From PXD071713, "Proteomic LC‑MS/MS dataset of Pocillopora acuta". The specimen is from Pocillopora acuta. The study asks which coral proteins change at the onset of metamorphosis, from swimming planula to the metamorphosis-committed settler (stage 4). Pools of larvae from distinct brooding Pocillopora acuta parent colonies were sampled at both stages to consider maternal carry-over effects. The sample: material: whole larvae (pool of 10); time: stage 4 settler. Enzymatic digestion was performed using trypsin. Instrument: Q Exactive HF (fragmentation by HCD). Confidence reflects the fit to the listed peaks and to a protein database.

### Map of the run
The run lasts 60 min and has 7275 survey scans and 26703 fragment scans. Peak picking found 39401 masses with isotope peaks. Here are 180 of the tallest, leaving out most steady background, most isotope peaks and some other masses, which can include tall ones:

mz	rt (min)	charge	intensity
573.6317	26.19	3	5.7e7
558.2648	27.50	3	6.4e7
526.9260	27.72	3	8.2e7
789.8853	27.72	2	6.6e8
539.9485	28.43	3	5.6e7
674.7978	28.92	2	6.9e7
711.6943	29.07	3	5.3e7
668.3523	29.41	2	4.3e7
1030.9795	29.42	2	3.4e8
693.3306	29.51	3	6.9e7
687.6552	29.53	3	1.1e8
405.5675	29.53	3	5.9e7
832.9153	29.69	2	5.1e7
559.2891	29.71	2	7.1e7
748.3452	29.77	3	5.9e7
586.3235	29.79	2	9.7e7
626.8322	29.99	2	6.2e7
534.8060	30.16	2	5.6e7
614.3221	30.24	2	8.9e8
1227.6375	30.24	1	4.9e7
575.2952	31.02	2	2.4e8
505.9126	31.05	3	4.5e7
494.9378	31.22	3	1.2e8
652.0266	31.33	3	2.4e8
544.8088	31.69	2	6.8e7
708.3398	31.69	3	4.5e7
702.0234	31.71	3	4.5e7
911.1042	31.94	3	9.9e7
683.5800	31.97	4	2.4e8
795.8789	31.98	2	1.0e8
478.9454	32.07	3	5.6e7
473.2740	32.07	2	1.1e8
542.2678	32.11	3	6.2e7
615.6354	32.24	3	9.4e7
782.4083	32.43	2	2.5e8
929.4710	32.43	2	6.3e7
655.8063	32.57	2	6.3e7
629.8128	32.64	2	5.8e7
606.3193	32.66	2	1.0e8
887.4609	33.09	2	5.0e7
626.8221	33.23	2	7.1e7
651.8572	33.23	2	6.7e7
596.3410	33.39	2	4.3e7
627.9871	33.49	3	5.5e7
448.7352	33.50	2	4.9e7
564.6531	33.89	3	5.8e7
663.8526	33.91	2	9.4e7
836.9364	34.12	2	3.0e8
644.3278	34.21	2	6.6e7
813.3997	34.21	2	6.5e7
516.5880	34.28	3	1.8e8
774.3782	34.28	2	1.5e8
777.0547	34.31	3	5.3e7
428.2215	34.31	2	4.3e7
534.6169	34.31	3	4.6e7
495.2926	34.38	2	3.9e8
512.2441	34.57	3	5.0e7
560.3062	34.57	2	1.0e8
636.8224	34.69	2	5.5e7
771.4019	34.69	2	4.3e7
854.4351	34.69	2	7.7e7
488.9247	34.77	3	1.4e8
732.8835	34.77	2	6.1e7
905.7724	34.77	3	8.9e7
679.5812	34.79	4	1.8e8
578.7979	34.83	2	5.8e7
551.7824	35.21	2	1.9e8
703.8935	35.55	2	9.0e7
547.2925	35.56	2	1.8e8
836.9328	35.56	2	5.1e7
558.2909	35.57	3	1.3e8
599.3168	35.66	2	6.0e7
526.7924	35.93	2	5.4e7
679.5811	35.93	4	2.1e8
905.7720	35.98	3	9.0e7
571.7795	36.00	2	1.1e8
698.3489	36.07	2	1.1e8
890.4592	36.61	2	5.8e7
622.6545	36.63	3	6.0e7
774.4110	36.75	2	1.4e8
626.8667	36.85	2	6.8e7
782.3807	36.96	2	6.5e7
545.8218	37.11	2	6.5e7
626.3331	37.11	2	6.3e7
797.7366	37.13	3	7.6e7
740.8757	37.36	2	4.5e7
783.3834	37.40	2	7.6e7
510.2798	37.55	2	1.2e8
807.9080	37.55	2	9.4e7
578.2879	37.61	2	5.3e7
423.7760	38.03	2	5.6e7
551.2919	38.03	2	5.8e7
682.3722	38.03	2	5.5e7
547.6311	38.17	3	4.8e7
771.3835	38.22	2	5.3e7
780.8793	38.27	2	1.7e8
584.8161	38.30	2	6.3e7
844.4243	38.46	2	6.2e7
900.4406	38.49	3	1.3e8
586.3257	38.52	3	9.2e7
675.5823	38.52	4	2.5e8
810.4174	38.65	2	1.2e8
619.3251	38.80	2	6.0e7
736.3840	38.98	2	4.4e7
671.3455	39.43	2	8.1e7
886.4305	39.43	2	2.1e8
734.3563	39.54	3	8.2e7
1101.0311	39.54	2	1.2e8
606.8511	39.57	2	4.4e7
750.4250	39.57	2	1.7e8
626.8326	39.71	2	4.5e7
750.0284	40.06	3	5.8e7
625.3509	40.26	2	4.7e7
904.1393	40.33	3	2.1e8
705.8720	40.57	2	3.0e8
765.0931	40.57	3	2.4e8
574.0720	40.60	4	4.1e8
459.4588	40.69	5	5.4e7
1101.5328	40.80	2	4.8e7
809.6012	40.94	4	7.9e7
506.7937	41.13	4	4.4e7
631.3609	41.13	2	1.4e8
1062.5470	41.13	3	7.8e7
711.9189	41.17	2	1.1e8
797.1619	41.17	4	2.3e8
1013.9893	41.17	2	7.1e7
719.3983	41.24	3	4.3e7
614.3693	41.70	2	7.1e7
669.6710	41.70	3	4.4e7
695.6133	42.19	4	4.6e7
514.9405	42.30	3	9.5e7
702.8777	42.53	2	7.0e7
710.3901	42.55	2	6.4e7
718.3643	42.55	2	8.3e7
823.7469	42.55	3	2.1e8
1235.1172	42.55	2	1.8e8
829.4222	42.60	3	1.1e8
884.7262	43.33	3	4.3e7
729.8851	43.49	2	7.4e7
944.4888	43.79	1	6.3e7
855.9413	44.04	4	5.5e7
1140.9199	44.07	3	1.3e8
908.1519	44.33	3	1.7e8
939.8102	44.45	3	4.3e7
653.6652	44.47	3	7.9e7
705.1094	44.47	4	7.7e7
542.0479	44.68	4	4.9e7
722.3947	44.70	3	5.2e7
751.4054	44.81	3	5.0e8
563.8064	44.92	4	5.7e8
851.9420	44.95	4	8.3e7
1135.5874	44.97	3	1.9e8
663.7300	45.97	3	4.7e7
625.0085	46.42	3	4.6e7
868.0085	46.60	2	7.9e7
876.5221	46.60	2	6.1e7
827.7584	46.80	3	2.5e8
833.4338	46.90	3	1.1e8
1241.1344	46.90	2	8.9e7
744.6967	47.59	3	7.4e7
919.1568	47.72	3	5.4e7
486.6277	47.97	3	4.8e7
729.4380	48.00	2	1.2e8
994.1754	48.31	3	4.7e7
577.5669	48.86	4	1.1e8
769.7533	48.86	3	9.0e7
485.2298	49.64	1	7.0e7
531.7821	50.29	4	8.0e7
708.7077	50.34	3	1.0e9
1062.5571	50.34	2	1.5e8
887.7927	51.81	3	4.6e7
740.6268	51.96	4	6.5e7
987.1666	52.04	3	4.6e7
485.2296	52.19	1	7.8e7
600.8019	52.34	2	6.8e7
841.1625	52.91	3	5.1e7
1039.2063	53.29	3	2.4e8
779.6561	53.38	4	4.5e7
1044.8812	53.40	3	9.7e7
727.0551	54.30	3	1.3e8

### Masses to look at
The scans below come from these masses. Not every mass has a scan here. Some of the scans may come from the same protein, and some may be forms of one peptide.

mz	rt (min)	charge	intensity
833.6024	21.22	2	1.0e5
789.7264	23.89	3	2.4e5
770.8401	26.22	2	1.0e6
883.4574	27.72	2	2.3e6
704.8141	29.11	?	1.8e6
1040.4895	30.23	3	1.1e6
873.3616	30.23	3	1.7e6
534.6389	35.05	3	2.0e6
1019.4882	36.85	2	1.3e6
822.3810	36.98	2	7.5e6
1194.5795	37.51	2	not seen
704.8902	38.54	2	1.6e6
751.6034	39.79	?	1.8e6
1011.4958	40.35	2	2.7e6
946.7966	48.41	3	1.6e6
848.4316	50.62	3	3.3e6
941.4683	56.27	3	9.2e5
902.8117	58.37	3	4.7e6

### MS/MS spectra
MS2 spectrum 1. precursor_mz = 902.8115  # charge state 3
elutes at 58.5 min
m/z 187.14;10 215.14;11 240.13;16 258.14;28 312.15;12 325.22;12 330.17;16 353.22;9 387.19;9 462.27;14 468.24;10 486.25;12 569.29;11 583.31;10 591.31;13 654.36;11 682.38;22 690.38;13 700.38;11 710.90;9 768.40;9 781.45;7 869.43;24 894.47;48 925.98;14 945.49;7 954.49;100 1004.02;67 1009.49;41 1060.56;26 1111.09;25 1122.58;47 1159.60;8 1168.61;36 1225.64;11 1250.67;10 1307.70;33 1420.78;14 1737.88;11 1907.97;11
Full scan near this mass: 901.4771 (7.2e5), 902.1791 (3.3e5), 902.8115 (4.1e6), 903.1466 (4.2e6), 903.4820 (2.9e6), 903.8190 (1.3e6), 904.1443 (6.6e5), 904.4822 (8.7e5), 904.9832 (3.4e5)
Proposed peptide: VGTLDTLVGLSDDLGKLDGFVESVTR (almost certain)
From: V-type proton ATPase subunit C (PMEA_00007338, A0AAU9WM74, Pocillopora meandrina)
Assigned peaks:
* 187.14 = int(TL-28)
* 215.14 = int(TL)
* 240.13 = b3-18
* 258.14 = b3
* 312.15 = int(TLD-18)
* 330.17 = int(TLD)
* 353.22 = b4-18
* 387.19 = int(GTLD)
* 462.27 = y4
* 468.24 = b5-18
* 486.25 = b5
* 569.29 = b6-18
* 591.31 = y5
* 654.36 = y12^2+
* 682.38 = b7-18
* 690.38 = y6
* 700.38 = b7
* 710.90 = y13^2+
* 768.40 = y14^2+
* 781.45 = b8-18
* 869.43 = y16^2+
* 894.47 = y8
* 925.98 = y17^2+
* 945.49 = y18-18^2+
* 954.49 = y18^2+
* 1004.02 = y19^2+
* 1009.49 = y9
* 1060.56 = y20^2+
* 1111.09 = y21^2+
* 1122.58 = y10
* 1159.60 = y22-18^2+
* 1168.61 = y22^2+
* 1250.67 = y11
* 1307.70 = y12
* 1420.78 = y13
* 1737.88 = y16
* 1907.97 = y18

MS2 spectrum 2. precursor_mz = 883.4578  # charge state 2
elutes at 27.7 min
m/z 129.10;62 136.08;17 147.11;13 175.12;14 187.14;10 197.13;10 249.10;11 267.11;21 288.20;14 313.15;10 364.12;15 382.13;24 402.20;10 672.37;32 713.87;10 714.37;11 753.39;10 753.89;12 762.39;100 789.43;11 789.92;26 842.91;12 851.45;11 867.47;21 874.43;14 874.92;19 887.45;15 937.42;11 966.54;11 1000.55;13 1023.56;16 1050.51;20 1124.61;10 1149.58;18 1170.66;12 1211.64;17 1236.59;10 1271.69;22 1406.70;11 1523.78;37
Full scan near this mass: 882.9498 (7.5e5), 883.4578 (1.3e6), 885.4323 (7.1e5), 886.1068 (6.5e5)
Proposed peptide: EHDITGLLSQPQSNVK (almost certain)
From: Sushi, von Willebrand factor type A, EGF and pentraxin domain-containing protein 1 (pdam_00023983, A0A3M6UNN4, Pocillopora damicornis)
Assigned peaks:
* 129.10 = y1-18
* 147.11 = y1
* 249.10 = b2-18
* 267.11 = b2
* 313.15 = int(SQP)
* 364.12 = b3-18
* 382.13 = b3
* 672.37 = y6
* 874.43 = precursor-18^2+
* 887.45 = y8
* 1000.55 = y9
* 1170.66 = y11
* 1271.69 = y12
* 1406.70 = b13

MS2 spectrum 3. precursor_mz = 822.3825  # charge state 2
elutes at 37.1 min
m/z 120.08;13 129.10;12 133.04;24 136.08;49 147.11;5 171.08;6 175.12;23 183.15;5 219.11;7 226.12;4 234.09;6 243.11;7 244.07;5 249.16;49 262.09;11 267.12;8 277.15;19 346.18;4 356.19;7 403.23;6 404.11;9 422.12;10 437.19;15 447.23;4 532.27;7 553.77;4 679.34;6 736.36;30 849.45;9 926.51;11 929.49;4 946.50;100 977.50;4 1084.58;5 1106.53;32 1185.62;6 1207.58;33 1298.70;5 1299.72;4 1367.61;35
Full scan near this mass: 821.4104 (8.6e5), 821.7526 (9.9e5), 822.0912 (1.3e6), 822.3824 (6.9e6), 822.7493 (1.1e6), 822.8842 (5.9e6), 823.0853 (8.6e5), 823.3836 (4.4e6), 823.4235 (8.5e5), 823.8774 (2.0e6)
Proposed peptide: YIC(+57.02)TC(+57.02)PIGFELDR (almost certain)
From: Sushi, von Willebrand factor type A, EGF and pentraxin domain-containing protein 1 (pdam_00023983, A0A3M6UNN4, Pocillopora damicornis)
Assigned peaks:
* 120.08 = imm F
* 133.04 = imm C(cam)
* 136.08 = imm Y
* 175.12 = y1
* 234.09 = int(C(+57.02)T-28)
* 249.16 = a2
* 262.09 = int(C(+57.02)T)
* 277.15 = b2
* 403.23 = y3
* 404.11 = int(C(+57.02)TC(+57.02)-18)
* 422.12 = int(C(+57.02)TC(+57.02))
* 437.19 = b3
* 447.23 = int(IGFE)
* 532.27 = y4
* 553.77 = y9^2+
* 679.34 = y5
* 736.36 = y6
* 849.45 = y7
* 946.50 = y8
* 1106.53 = y9
* 1207.58 = y10
* 1367.61 = y11

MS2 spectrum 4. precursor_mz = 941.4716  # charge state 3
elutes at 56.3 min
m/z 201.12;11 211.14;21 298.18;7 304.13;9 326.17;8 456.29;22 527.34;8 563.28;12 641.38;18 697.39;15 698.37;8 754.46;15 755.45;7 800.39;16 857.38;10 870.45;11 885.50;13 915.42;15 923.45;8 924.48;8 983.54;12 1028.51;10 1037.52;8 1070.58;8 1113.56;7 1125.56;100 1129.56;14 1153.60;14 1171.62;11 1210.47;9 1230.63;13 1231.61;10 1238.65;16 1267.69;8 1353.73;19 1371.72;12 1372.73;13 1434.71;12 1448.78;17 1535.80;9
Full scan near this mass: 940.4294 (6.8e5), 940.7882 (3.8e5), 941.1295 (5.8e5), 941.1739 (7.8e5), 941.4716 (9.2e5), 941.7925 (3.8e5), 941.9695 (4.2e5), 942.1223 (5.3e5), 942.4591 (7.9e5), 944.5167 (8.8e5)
Proposed peptide: EVAPQALALC(+57.02)DAFGFTDEMLNAPIAR isolated at M+2 (highly likely)
From: Acyl-coenzyme A oxidase (pdam_00018765, A0A3M6T5F5, Pocillopora damicornis)
Assigned peaks:
* 201.12 = a2
* 456.29 = y4
* 641.38 = y6
* 754.46 = y7
* 885.50 = y8
* 1129.56 = y10
* 1230.63 = y11
* 1434.71 = y13

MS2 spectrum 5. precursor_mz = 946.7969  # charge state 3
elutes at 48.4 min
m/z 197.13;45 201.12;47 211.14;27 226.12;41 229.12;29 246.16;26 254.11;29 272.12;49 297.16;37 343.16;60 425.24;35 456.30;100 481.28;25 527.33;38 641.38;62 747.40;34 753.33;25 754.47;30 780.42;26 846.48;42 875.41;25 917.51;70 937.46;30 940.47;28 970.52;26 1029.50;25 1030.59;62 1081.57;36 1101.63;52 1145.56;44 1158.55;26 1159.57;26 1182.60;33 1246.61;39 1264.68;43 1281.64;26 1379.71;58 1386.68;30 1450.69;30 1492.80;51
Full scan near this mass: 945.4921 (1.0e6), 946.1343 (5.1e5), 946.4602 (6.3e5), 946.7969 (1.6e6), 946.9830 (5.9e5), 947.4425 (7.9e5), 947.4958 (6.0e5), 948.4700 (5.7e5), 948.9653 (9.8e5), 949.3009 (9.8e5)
Proposed peptide: EVAPQALALC(+57.02)DAFGFTDEM(+15.99)LNAPIAR isolated at M+2 (highly likely)
From: Acyl-coenzyme A oxidase (pdam_00018765, A0A3M6T5F5, Pocillopora damicornis)
Assigned peaks:
* 201.12 = a2
* 229.12 = b2
* 246.16 = y2
* 297.16 = int(APQ)
* 456.30 = y4
* 481.28 = int(PQALA)
* 527.33 = y5
* 641.38 = y6
* 754.47 = y7
* 780.42 = b8
* 940.47 = precursor-17^3+
* 1081.57 = y10-64
* 1145.56 = y10
* 1246.61 = y11
* 1386.68 = b13
* 1450.69 = y13

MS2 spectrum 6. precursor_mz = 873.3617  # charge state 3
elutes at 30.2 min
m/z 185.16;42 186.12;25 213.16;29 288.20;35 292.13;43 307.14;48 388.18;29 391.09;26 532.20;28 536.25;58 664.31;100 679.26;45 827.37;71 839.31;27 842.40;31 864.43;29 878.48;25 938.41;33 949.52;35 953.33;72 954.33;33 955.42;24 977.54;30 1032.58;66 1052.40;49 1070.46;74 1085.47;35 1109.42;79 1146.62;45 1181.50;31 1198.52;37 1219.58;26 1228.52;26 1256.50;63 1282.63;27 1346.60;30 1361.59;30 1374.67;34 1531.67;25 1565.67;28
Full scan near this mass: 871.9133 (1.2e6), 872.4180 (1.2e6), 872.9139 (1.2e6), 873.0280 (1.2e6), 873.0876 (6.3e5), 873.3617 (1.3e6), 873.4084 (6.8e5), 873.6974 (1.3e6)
Proposed peptide: HAC(+57.02)YFC(+57.02)NVGFYQDQYGATQC(+57.02)K isolated at M+1 (almost certain)
From: Sushi, von Willebrand factor type A, EGF and pentraxin domain-containing protein 1 (pdam_00023983, A0A3M6UNN4, Pocillopora damicornis)
Assigned peaks:
* 292.13 = int(YQ)
* 307.14 = y2
* 532.20 = b4
* 536.25 = y4
* 664.31 = y6
* 679.26 = b5
* 827.37 = y7
* 839.31 = b6
* 938.41 = y8-17
* 953.33 = b7
* 955.42 = y8
* 1052.40 = b8
* 1070.46 = y9
* 1109.42 = b9
* 1181.50 = y10-17
* 1198.52 = y10
* 1256.50 = b10
* 1361.59 = y11
* 1565.67 = y13

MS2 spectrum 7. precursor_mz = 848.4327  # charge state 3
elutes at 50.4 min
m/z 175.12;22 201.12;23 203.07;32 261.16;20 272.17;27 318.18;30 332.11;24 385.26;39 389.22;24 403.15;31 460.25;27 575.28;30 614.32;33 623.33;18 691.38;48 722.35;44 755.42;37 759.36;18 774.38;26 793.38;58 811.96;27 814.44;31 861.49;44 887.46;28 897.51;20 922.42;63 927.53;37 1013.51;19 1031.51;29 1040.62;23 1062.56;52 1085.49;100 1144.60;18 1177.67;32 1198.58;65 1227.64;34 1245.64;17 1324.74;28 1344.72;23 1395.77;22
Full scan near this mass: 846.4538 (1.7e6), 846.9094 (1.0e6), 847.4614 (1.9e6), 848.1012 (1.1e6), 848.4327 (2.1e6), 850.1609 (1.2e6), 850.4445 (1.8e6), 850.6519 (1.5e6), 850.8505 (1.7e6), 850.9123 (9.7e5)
Proposed peptide: KPGDTFQIGSLTVLYEAFDAAGNK isolated at M+1 (almost certain)
From: Sushi, von Willebrand factor type A, EGF and pentraxin domain-containing protein 1 (pdam_00023983, A0A3M6UNN4, Pocillopora damicornis)
Assigned peaks:
* 201.12 = int(SL)
* 261.16 = y2
* 318.18 = y3
* 389.22 = y4
* 460.25 = y5
* 575.28 = y6
* 614.32 = b12-18^2+
* 623.33 = b12^2+
* 722.35 = y7
* 774.38 = b7
* 793.38 = y8
* 887.46 = b8
* 922.42 = y9
* 1013.51 = b10-18
* 1031.51 = b10
* 1085.49 = y10
* 1144.60 = b11
* 1198.58 = y11
* 1227.64 = b12-18
* 1245.64 = b12
* 1344.72 = b13

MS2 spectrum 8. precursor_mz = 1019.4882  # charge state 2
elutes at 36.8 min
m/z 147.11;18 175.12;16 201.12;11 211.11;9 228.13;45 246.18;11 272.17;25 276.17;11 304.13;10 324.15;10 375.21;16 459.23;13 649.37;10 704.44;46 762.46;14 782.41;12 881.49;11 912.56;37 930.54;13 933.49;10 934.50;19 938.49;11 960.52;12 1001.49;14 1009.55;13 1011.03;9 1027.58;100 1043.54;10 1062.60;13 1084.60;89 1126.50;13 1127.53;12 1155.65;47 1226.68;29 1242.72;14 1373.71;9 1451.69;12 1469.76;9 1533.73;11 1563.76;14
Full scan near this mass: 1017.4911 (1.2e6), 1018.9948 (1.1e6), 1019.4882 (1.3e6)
Proposed peptide: VQFEC(+57.02)M(+15.99)AAGPPEPTFLVK isolated at M+1 (almost certain)
From: Sushi, von Willebrand factor type A, EGF and pentraxin domain-containing protein 1 (pdam_00023983, A0A3M6UNN4, Pocillopora damicornis)
Assigned peaks:
* 147.11 = y1
* 211.11 = b2-17
* 228.13 = b2
* 246.18 = y2
* 324.15 = int(PPE)
* 375.21 = b3
* 704.44 = y6
* 930.54 = y8
* 1027.58 = y9
* 1084.60 = y10
* 1155.65 = y11
* 1226.68 = y12
* 1373.71 = y13
* 1469.76 = y14-64
* 1533.73 = y14

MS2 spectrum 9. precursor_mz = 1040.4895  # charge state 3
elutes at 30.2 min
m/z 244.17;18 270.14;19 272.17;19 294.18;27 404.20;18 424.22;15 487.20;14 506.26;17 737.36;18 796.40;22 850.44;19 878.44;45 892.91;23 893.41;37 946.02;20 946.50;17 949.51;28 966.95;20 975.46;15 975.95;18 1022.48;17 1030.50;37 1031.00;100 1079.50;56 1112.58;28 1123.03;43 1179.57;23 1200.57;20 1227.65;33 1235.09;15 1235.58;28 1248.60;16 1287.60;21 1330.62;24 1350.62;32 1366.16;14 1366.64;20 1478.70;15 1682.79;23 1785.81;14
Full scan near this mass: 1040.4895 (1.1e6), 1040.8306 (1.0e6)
Proposed peptide: STVTASSQLSPQYSPEHAALSSQTAWC(+57.02)PK (highly likely)
From: Sushi, von Willebrand factor type A, EGF and pentraxin domain-containing protein 1 (pdam_00023983, A0A3M6UNN4, Pocillopora damicornis)
Assigned peaks:
* 244.17 = y2
* 270.14 = b3-18
* 404.20 = y3
* 966.95 = y17^2+
* 1022.48 = y18-17^2+
* 1031.00 = y18^2+
* 1079.50 = y19^2+
* 1123.03 = y20^2+
* 1179.57 = b23^2+
* 1235.09 = y22-17^2+
* 1235.58 = y22-17^2+ M+1
* 1248.60 = y11
* 1330.62 = y24^2+
* 1366.16 = y25^2+
* 1478.70 = b28-17^2+
* 1682.79 = y15

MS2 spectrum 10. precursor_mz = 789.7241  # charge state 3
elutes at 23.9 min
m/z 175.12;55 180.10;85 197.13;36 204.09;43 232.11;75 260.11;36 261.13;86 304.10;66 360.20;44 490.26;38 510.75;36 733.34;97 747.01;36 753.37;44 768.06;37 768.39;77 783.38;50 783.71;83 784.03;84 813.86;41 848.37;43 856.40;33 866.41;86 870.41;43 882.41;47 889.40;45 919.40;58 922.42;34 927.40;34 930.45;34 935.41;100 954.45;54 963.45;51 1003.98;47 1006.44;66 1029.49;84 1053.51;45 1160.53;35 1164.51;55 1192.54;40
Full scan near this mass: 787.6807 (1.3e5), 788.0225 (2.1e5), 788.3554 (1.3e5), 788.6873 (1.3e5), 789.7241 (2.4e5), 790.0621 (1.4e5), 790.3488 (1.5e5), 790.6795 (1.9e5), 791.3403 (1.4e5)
Proposed peptide: LM(+15.99)VFKPVKDQGTASDGADLSDR isolated at M+1 (almost certain)
From: Acyl-coenzyme A oxidase (pdam_00018765, A0A3M6T5F5, Pocillopora damicornis)
Assigned peaks:
* 175.12 = y1
* 197.13 = b2-64
* 261.13 = b2
* 360.20 = b3
* 490.26 = y4
* 733.34 = y7
* 768.06 = precursor-64^3+
* 783.38 = precursor-18^3+
* 783.71 = precursor-17^3+
* 848.37 = y8
* 866.41 = y17^2+
* 930.45 = y18^2+
* 935.41 = y9
* 1003.98 = y19^2+
* 1006.44 = y10
* 1053.51 = y20^2+
* 1164.51 = y12

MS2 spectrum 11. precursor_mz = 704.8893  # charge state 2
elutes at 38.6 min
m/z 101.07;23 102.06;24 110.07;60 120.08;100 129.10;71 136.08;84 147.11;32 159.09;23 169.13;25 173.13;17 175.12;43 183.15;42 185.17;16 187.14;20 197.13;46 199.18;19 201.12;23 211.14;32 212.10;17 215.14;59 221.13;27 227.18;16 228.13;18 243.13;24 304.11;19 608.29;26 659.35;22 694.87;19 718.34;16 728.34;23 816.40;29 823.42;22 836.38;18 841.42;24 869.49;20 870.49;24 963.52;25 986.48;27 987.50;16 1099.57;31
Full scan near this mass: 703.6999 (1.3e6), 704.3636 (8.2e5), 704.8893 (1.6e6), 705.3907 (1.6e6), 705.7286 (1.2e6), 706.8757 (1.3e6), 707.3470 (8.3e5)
Proposed peptide: VPILYGDVEYLK (highly likely)
From: Methionine adenosyltransferase 2 subunit beta (PMEA_00011839, A0AAU9WTL5, Pocillopora meandrina)
Assigned peaks:
* 102.06 = imm E
* 129.10 = y1-18
* 136.08 = imm Y
* 147.11 = y1
* 169.13 = a2
* 197.13 = b2
* 823.42 = y7
* 986.48 = y8
* 1099.57 = y9

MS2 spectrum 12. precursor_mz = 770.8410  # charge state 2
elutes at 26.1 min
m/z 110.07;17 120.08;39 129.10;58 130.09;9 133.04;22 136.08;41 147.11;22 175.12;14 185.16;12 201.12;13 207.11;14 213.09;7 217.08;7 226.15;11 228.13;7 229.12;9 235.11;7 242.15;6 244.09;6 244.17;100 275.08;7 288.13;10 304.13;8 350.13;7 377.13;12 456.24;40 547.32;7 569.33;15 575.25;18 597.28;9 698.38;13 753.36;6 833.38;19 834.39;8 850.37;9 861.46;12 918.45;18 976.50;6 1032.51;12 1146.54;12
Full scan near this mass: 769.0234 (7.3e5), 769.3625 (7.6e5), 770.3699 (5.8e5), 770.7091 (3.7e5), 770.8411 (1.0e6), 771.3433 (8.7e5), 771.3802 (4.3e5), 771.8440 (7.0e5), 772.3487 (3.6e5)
Proposed peptide: FSC(+57.02)NNGYELPDPK (almost certain)
From: Sushi, von Willebrand factor type A, EGF and pentraxin domain-containing protein 1 (pdam_00023983, A0A3M6UNN4, Pocillopora damicornis)
Assigned peaks:
* 120.08 = imm F
* 129.10 = y1-18
* 130.09 = y1-17
* 133.04 = imm C(cam)
* 136.08 = imm Y
* 147.11 = y1
* 207.11 = a2
* 213.09 = int(PD)
* 226.15 = y2-18
* 235.11 = b2
* 244.17 = y2
* 275.08 = int(C(+57.02)N)
* 350.13 = int(GYE)
* 377.13 = b3-18
* 456.24 = y4
* 569.33 = y5
* 698.38 = y6
* 918.45 = y8
* 1032.51 = y9
* 1146.54 = y10

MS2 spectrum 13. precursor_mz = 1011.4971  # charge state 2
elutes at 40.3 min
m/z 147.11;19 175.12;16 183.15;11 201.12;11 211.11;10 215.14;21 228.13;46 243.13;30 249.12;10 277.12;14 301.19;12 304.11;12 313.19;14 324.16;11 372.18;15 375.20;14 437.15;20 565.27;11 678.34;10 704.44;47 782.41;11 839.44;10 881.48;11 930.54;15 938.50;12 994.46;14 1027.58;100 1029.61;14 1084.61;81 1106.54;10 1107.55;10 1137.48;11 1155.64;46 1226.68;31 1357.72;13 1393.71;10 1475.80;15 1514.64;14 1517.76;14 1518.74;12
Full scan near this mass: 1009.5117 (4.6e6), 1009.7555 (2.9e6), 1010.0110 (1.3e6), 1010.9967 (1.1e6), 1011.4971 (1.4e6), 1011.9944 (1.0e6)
Proposed peptide: VQFEC(+57.02)MAAGPPEPTFLVK isolated at M+1 (almost certain)
From: Sushi, von Willebrand factor type A, EGF and pentraxin domain-containing protein 1 (pdam_00023983, A0A3M6UNN4, Pocillopora damicornis)
Assigned peaks:
* 147.11 = y1
* 211.11 = b2-17
* 228.13 = b2
* 249.12 = int(TF)
* 277.12 = int(FE)
* 324.16 = int(PPE)
* 375.20 = b3
* 437.15 = int(FEC(+57.02))
* 704.44 = y6
* 930.54 = y8
* 1027.58 = y9
* 1084.61 = y10
* 1155.64 = y11
* 1226.68 = y12
* 1357.72 = y13
* 1517.76 = y14

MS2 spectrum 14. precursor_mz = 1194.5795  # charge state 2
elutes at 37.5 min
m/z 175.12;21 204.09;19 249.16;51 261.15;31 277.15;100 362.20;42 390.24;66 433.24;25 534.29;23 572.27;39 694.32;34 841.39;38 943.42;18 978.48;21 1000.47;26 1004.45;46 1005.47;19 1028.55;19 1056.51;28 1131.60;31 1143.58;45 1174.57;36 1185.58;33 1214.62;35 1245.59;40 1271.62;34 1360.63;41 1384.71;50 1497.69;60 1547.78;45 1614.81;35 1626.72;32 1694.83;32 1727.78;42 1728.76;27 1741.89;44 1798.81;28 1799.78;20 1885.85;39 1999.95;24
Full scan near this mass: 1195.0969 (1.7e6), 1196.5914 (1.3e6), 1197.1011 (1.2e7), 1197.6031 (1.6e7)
Proposed peptide: YIILSATEHDAGLYFC(+57.02)TATNK (almost certain)
From: Sushi, von Willebrand factor type A, EGF and pentraxin domain-containing protein 1 (pdam_00023983, A0A3M6UNN4, Pocillopora damicornis)
Assigned peaks:
* 249.16 = a2
* 261.15 = y2
* 277.15 = b2
* 362.20 = y3
* 390.24 = b3
* 433.24 = y4
* 534.29 = y5
* 694.32 = y6
* 841.39 = y7
* 943.42 = y17^2+
* 1004.45 = y8
* 1028.55 = b9
* 1056.51 = y19^2+
* 1143.58 = b10
* 1174.57 = y10
* 1185.58 = precursor-18^2+
* 1214.62 = b11
* 1245.59 = y11
* 1271.62 = b12
* 1360.63 = y12
* 1384.71 = b13
* 1497.69 = y13
* 1547.78 = b14
* 1626.72 = y14
* 1694.83 = b15
* 1727.78 = y15
* 1798.81 = y16
* 1885.85 = y17

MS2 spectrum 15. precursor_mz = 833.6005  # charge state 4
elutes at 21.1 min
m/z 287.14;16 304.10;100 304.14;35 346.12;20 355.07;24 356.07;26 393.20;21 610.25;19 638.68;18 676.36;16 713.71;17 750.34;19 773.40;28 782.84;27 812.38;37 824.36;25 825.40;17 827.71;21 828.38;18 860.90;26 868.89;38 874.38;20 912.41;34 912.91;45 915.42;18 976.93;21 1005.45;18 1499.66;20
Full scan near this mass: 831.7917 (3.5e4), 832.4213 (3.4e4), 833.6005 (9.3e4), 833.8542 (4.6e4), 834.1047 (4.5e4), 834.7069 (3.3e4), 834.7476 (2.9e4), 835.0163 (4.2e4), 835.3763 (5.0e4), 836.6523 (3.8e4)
Proposed peptide: no peptide assigned

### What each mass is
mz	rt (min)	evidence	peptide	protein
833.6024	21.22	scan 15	not assigned	-
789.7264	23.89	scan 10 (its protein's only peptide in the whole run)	LM(+15.99)VFKPVKDQGTASDGADLSDR isolated at M+1	Acyl-coenzyme A oxidase (A0A3M6T5F5) (rests on one peptide)
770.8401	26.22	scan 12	FSC(+57.02)NNGYELPDPK	Sushi, von Willebrand factor type A, EGF and pentraxin domain-containing protein 1 (A0A3M6UNN4)
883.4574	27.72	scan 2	EHDITGLLSQPQSNVK	Sushi, von Willebrand factor type A, EGF and pentraxin domain-containing protein 1 (A0A3M6UNN4)
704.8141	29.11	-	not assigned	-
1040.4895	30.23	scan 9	STVTASSQLSPQYSPEHAALSSQTAWC(+57.02)PK	Sushi, von Willebrand factor type A, EGF and pentraxin domain-containing protein 1 (A0A3M6UNN4)
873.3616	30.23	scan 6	HAC(+57.02)YFC(+57.02)NVGFYQDQYGATQC(+57.02)K isolated at M+1	Sushi, von Willebrand factor type A, EGF and pentraxin domain-containing protein 1 (A0A3M6UNN4)
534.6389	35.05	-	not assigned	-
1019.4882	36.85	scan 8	VQFEC(+57.02)M(+15.99)AAGPPEPTFLVK isolated at M+1	Sushi, von Willebrand factor type A, EGF and pentraxin domain-containing protein 1 (A0A3M6UNN4)
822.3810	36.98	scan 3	YIC(+57.02)TC(+57.02)PIGFELDR	Sushi, von Willebrand factor type A, EGF and pentraxin domain-containing protein 1 (A0A3M6UNN4)
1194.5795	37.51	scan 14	YIILSATEHDAGLYFC(+57.02)TATNK	Sushi, von Willebrand factor type A, EGF and pentraxin domain-containing protein 1 (A0A3M6UNN4)
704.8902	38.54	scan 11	VPILYGDVEYLK	Methionine adenosyltransferase 2 subunit beta (A0AAU9WTL5)
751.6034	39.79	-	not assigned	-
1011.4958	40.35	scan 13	VQFEC(+57.02)MAAGPPEPTFLVK isolated at M+1	Sushi, von Willebrand factor type A, EGF and pentraxin domain-containing protein 1 (A0A3M6UNN4)
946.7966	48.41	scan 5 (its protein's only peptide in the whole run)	EVAPQALALC(+57.02)DAFGFTDEM(+15.99)LNAPIAR isolated at M+2	Acyl-coenzyme A oxidase (A0A3M6T5F5) (rests on one peptide)
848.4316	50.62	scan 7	KPGDTFQIGSLTVLYEAFDAAGNK isolated at M+1	Sushi, von Willebrand factor type A, EGF and pentraxin domain-containing protein 1 (A0A3M6UNN4)
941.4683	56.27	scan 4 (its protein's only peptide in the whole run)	EVAPQALALC(+57.02)DAFGFTDEMLNAPIAR isolated at M+2	Acyl-coenzyme A oxidase (A0A3M6T5F5) (rests on one peptide)
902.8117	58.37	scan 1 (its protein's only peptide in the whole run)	VGTLDTLVGLSDDLGKLDGFVESVTR	V-type proton ATPase subunit C (A0AAU9WM74) (rests on one peptide)

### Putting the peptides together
- Scans 2, 3, 6, 7, 8, 9, 12, 13 and 14: 8 peptides of Sushi, von Willebrand factor type A, EGF and pentraxin domain-containing protein 1 (pdam_00023983, A0A3M6UNN4, Pocillopora damicornis). These scans cover residues 31-59, 320-332, 470-482, 525-540, 687-710, 884-904, 947-964 and 993-1013 of its 1071 residues.
- Scans 4, 5 and 10: 2 peptides of Acyl-coenzyme A oxidase (pdam_00018765, A0A3M6T5F5, Pocillopora damicornis). These scans cover residues 510-531 and 647-672 of its 691 residues.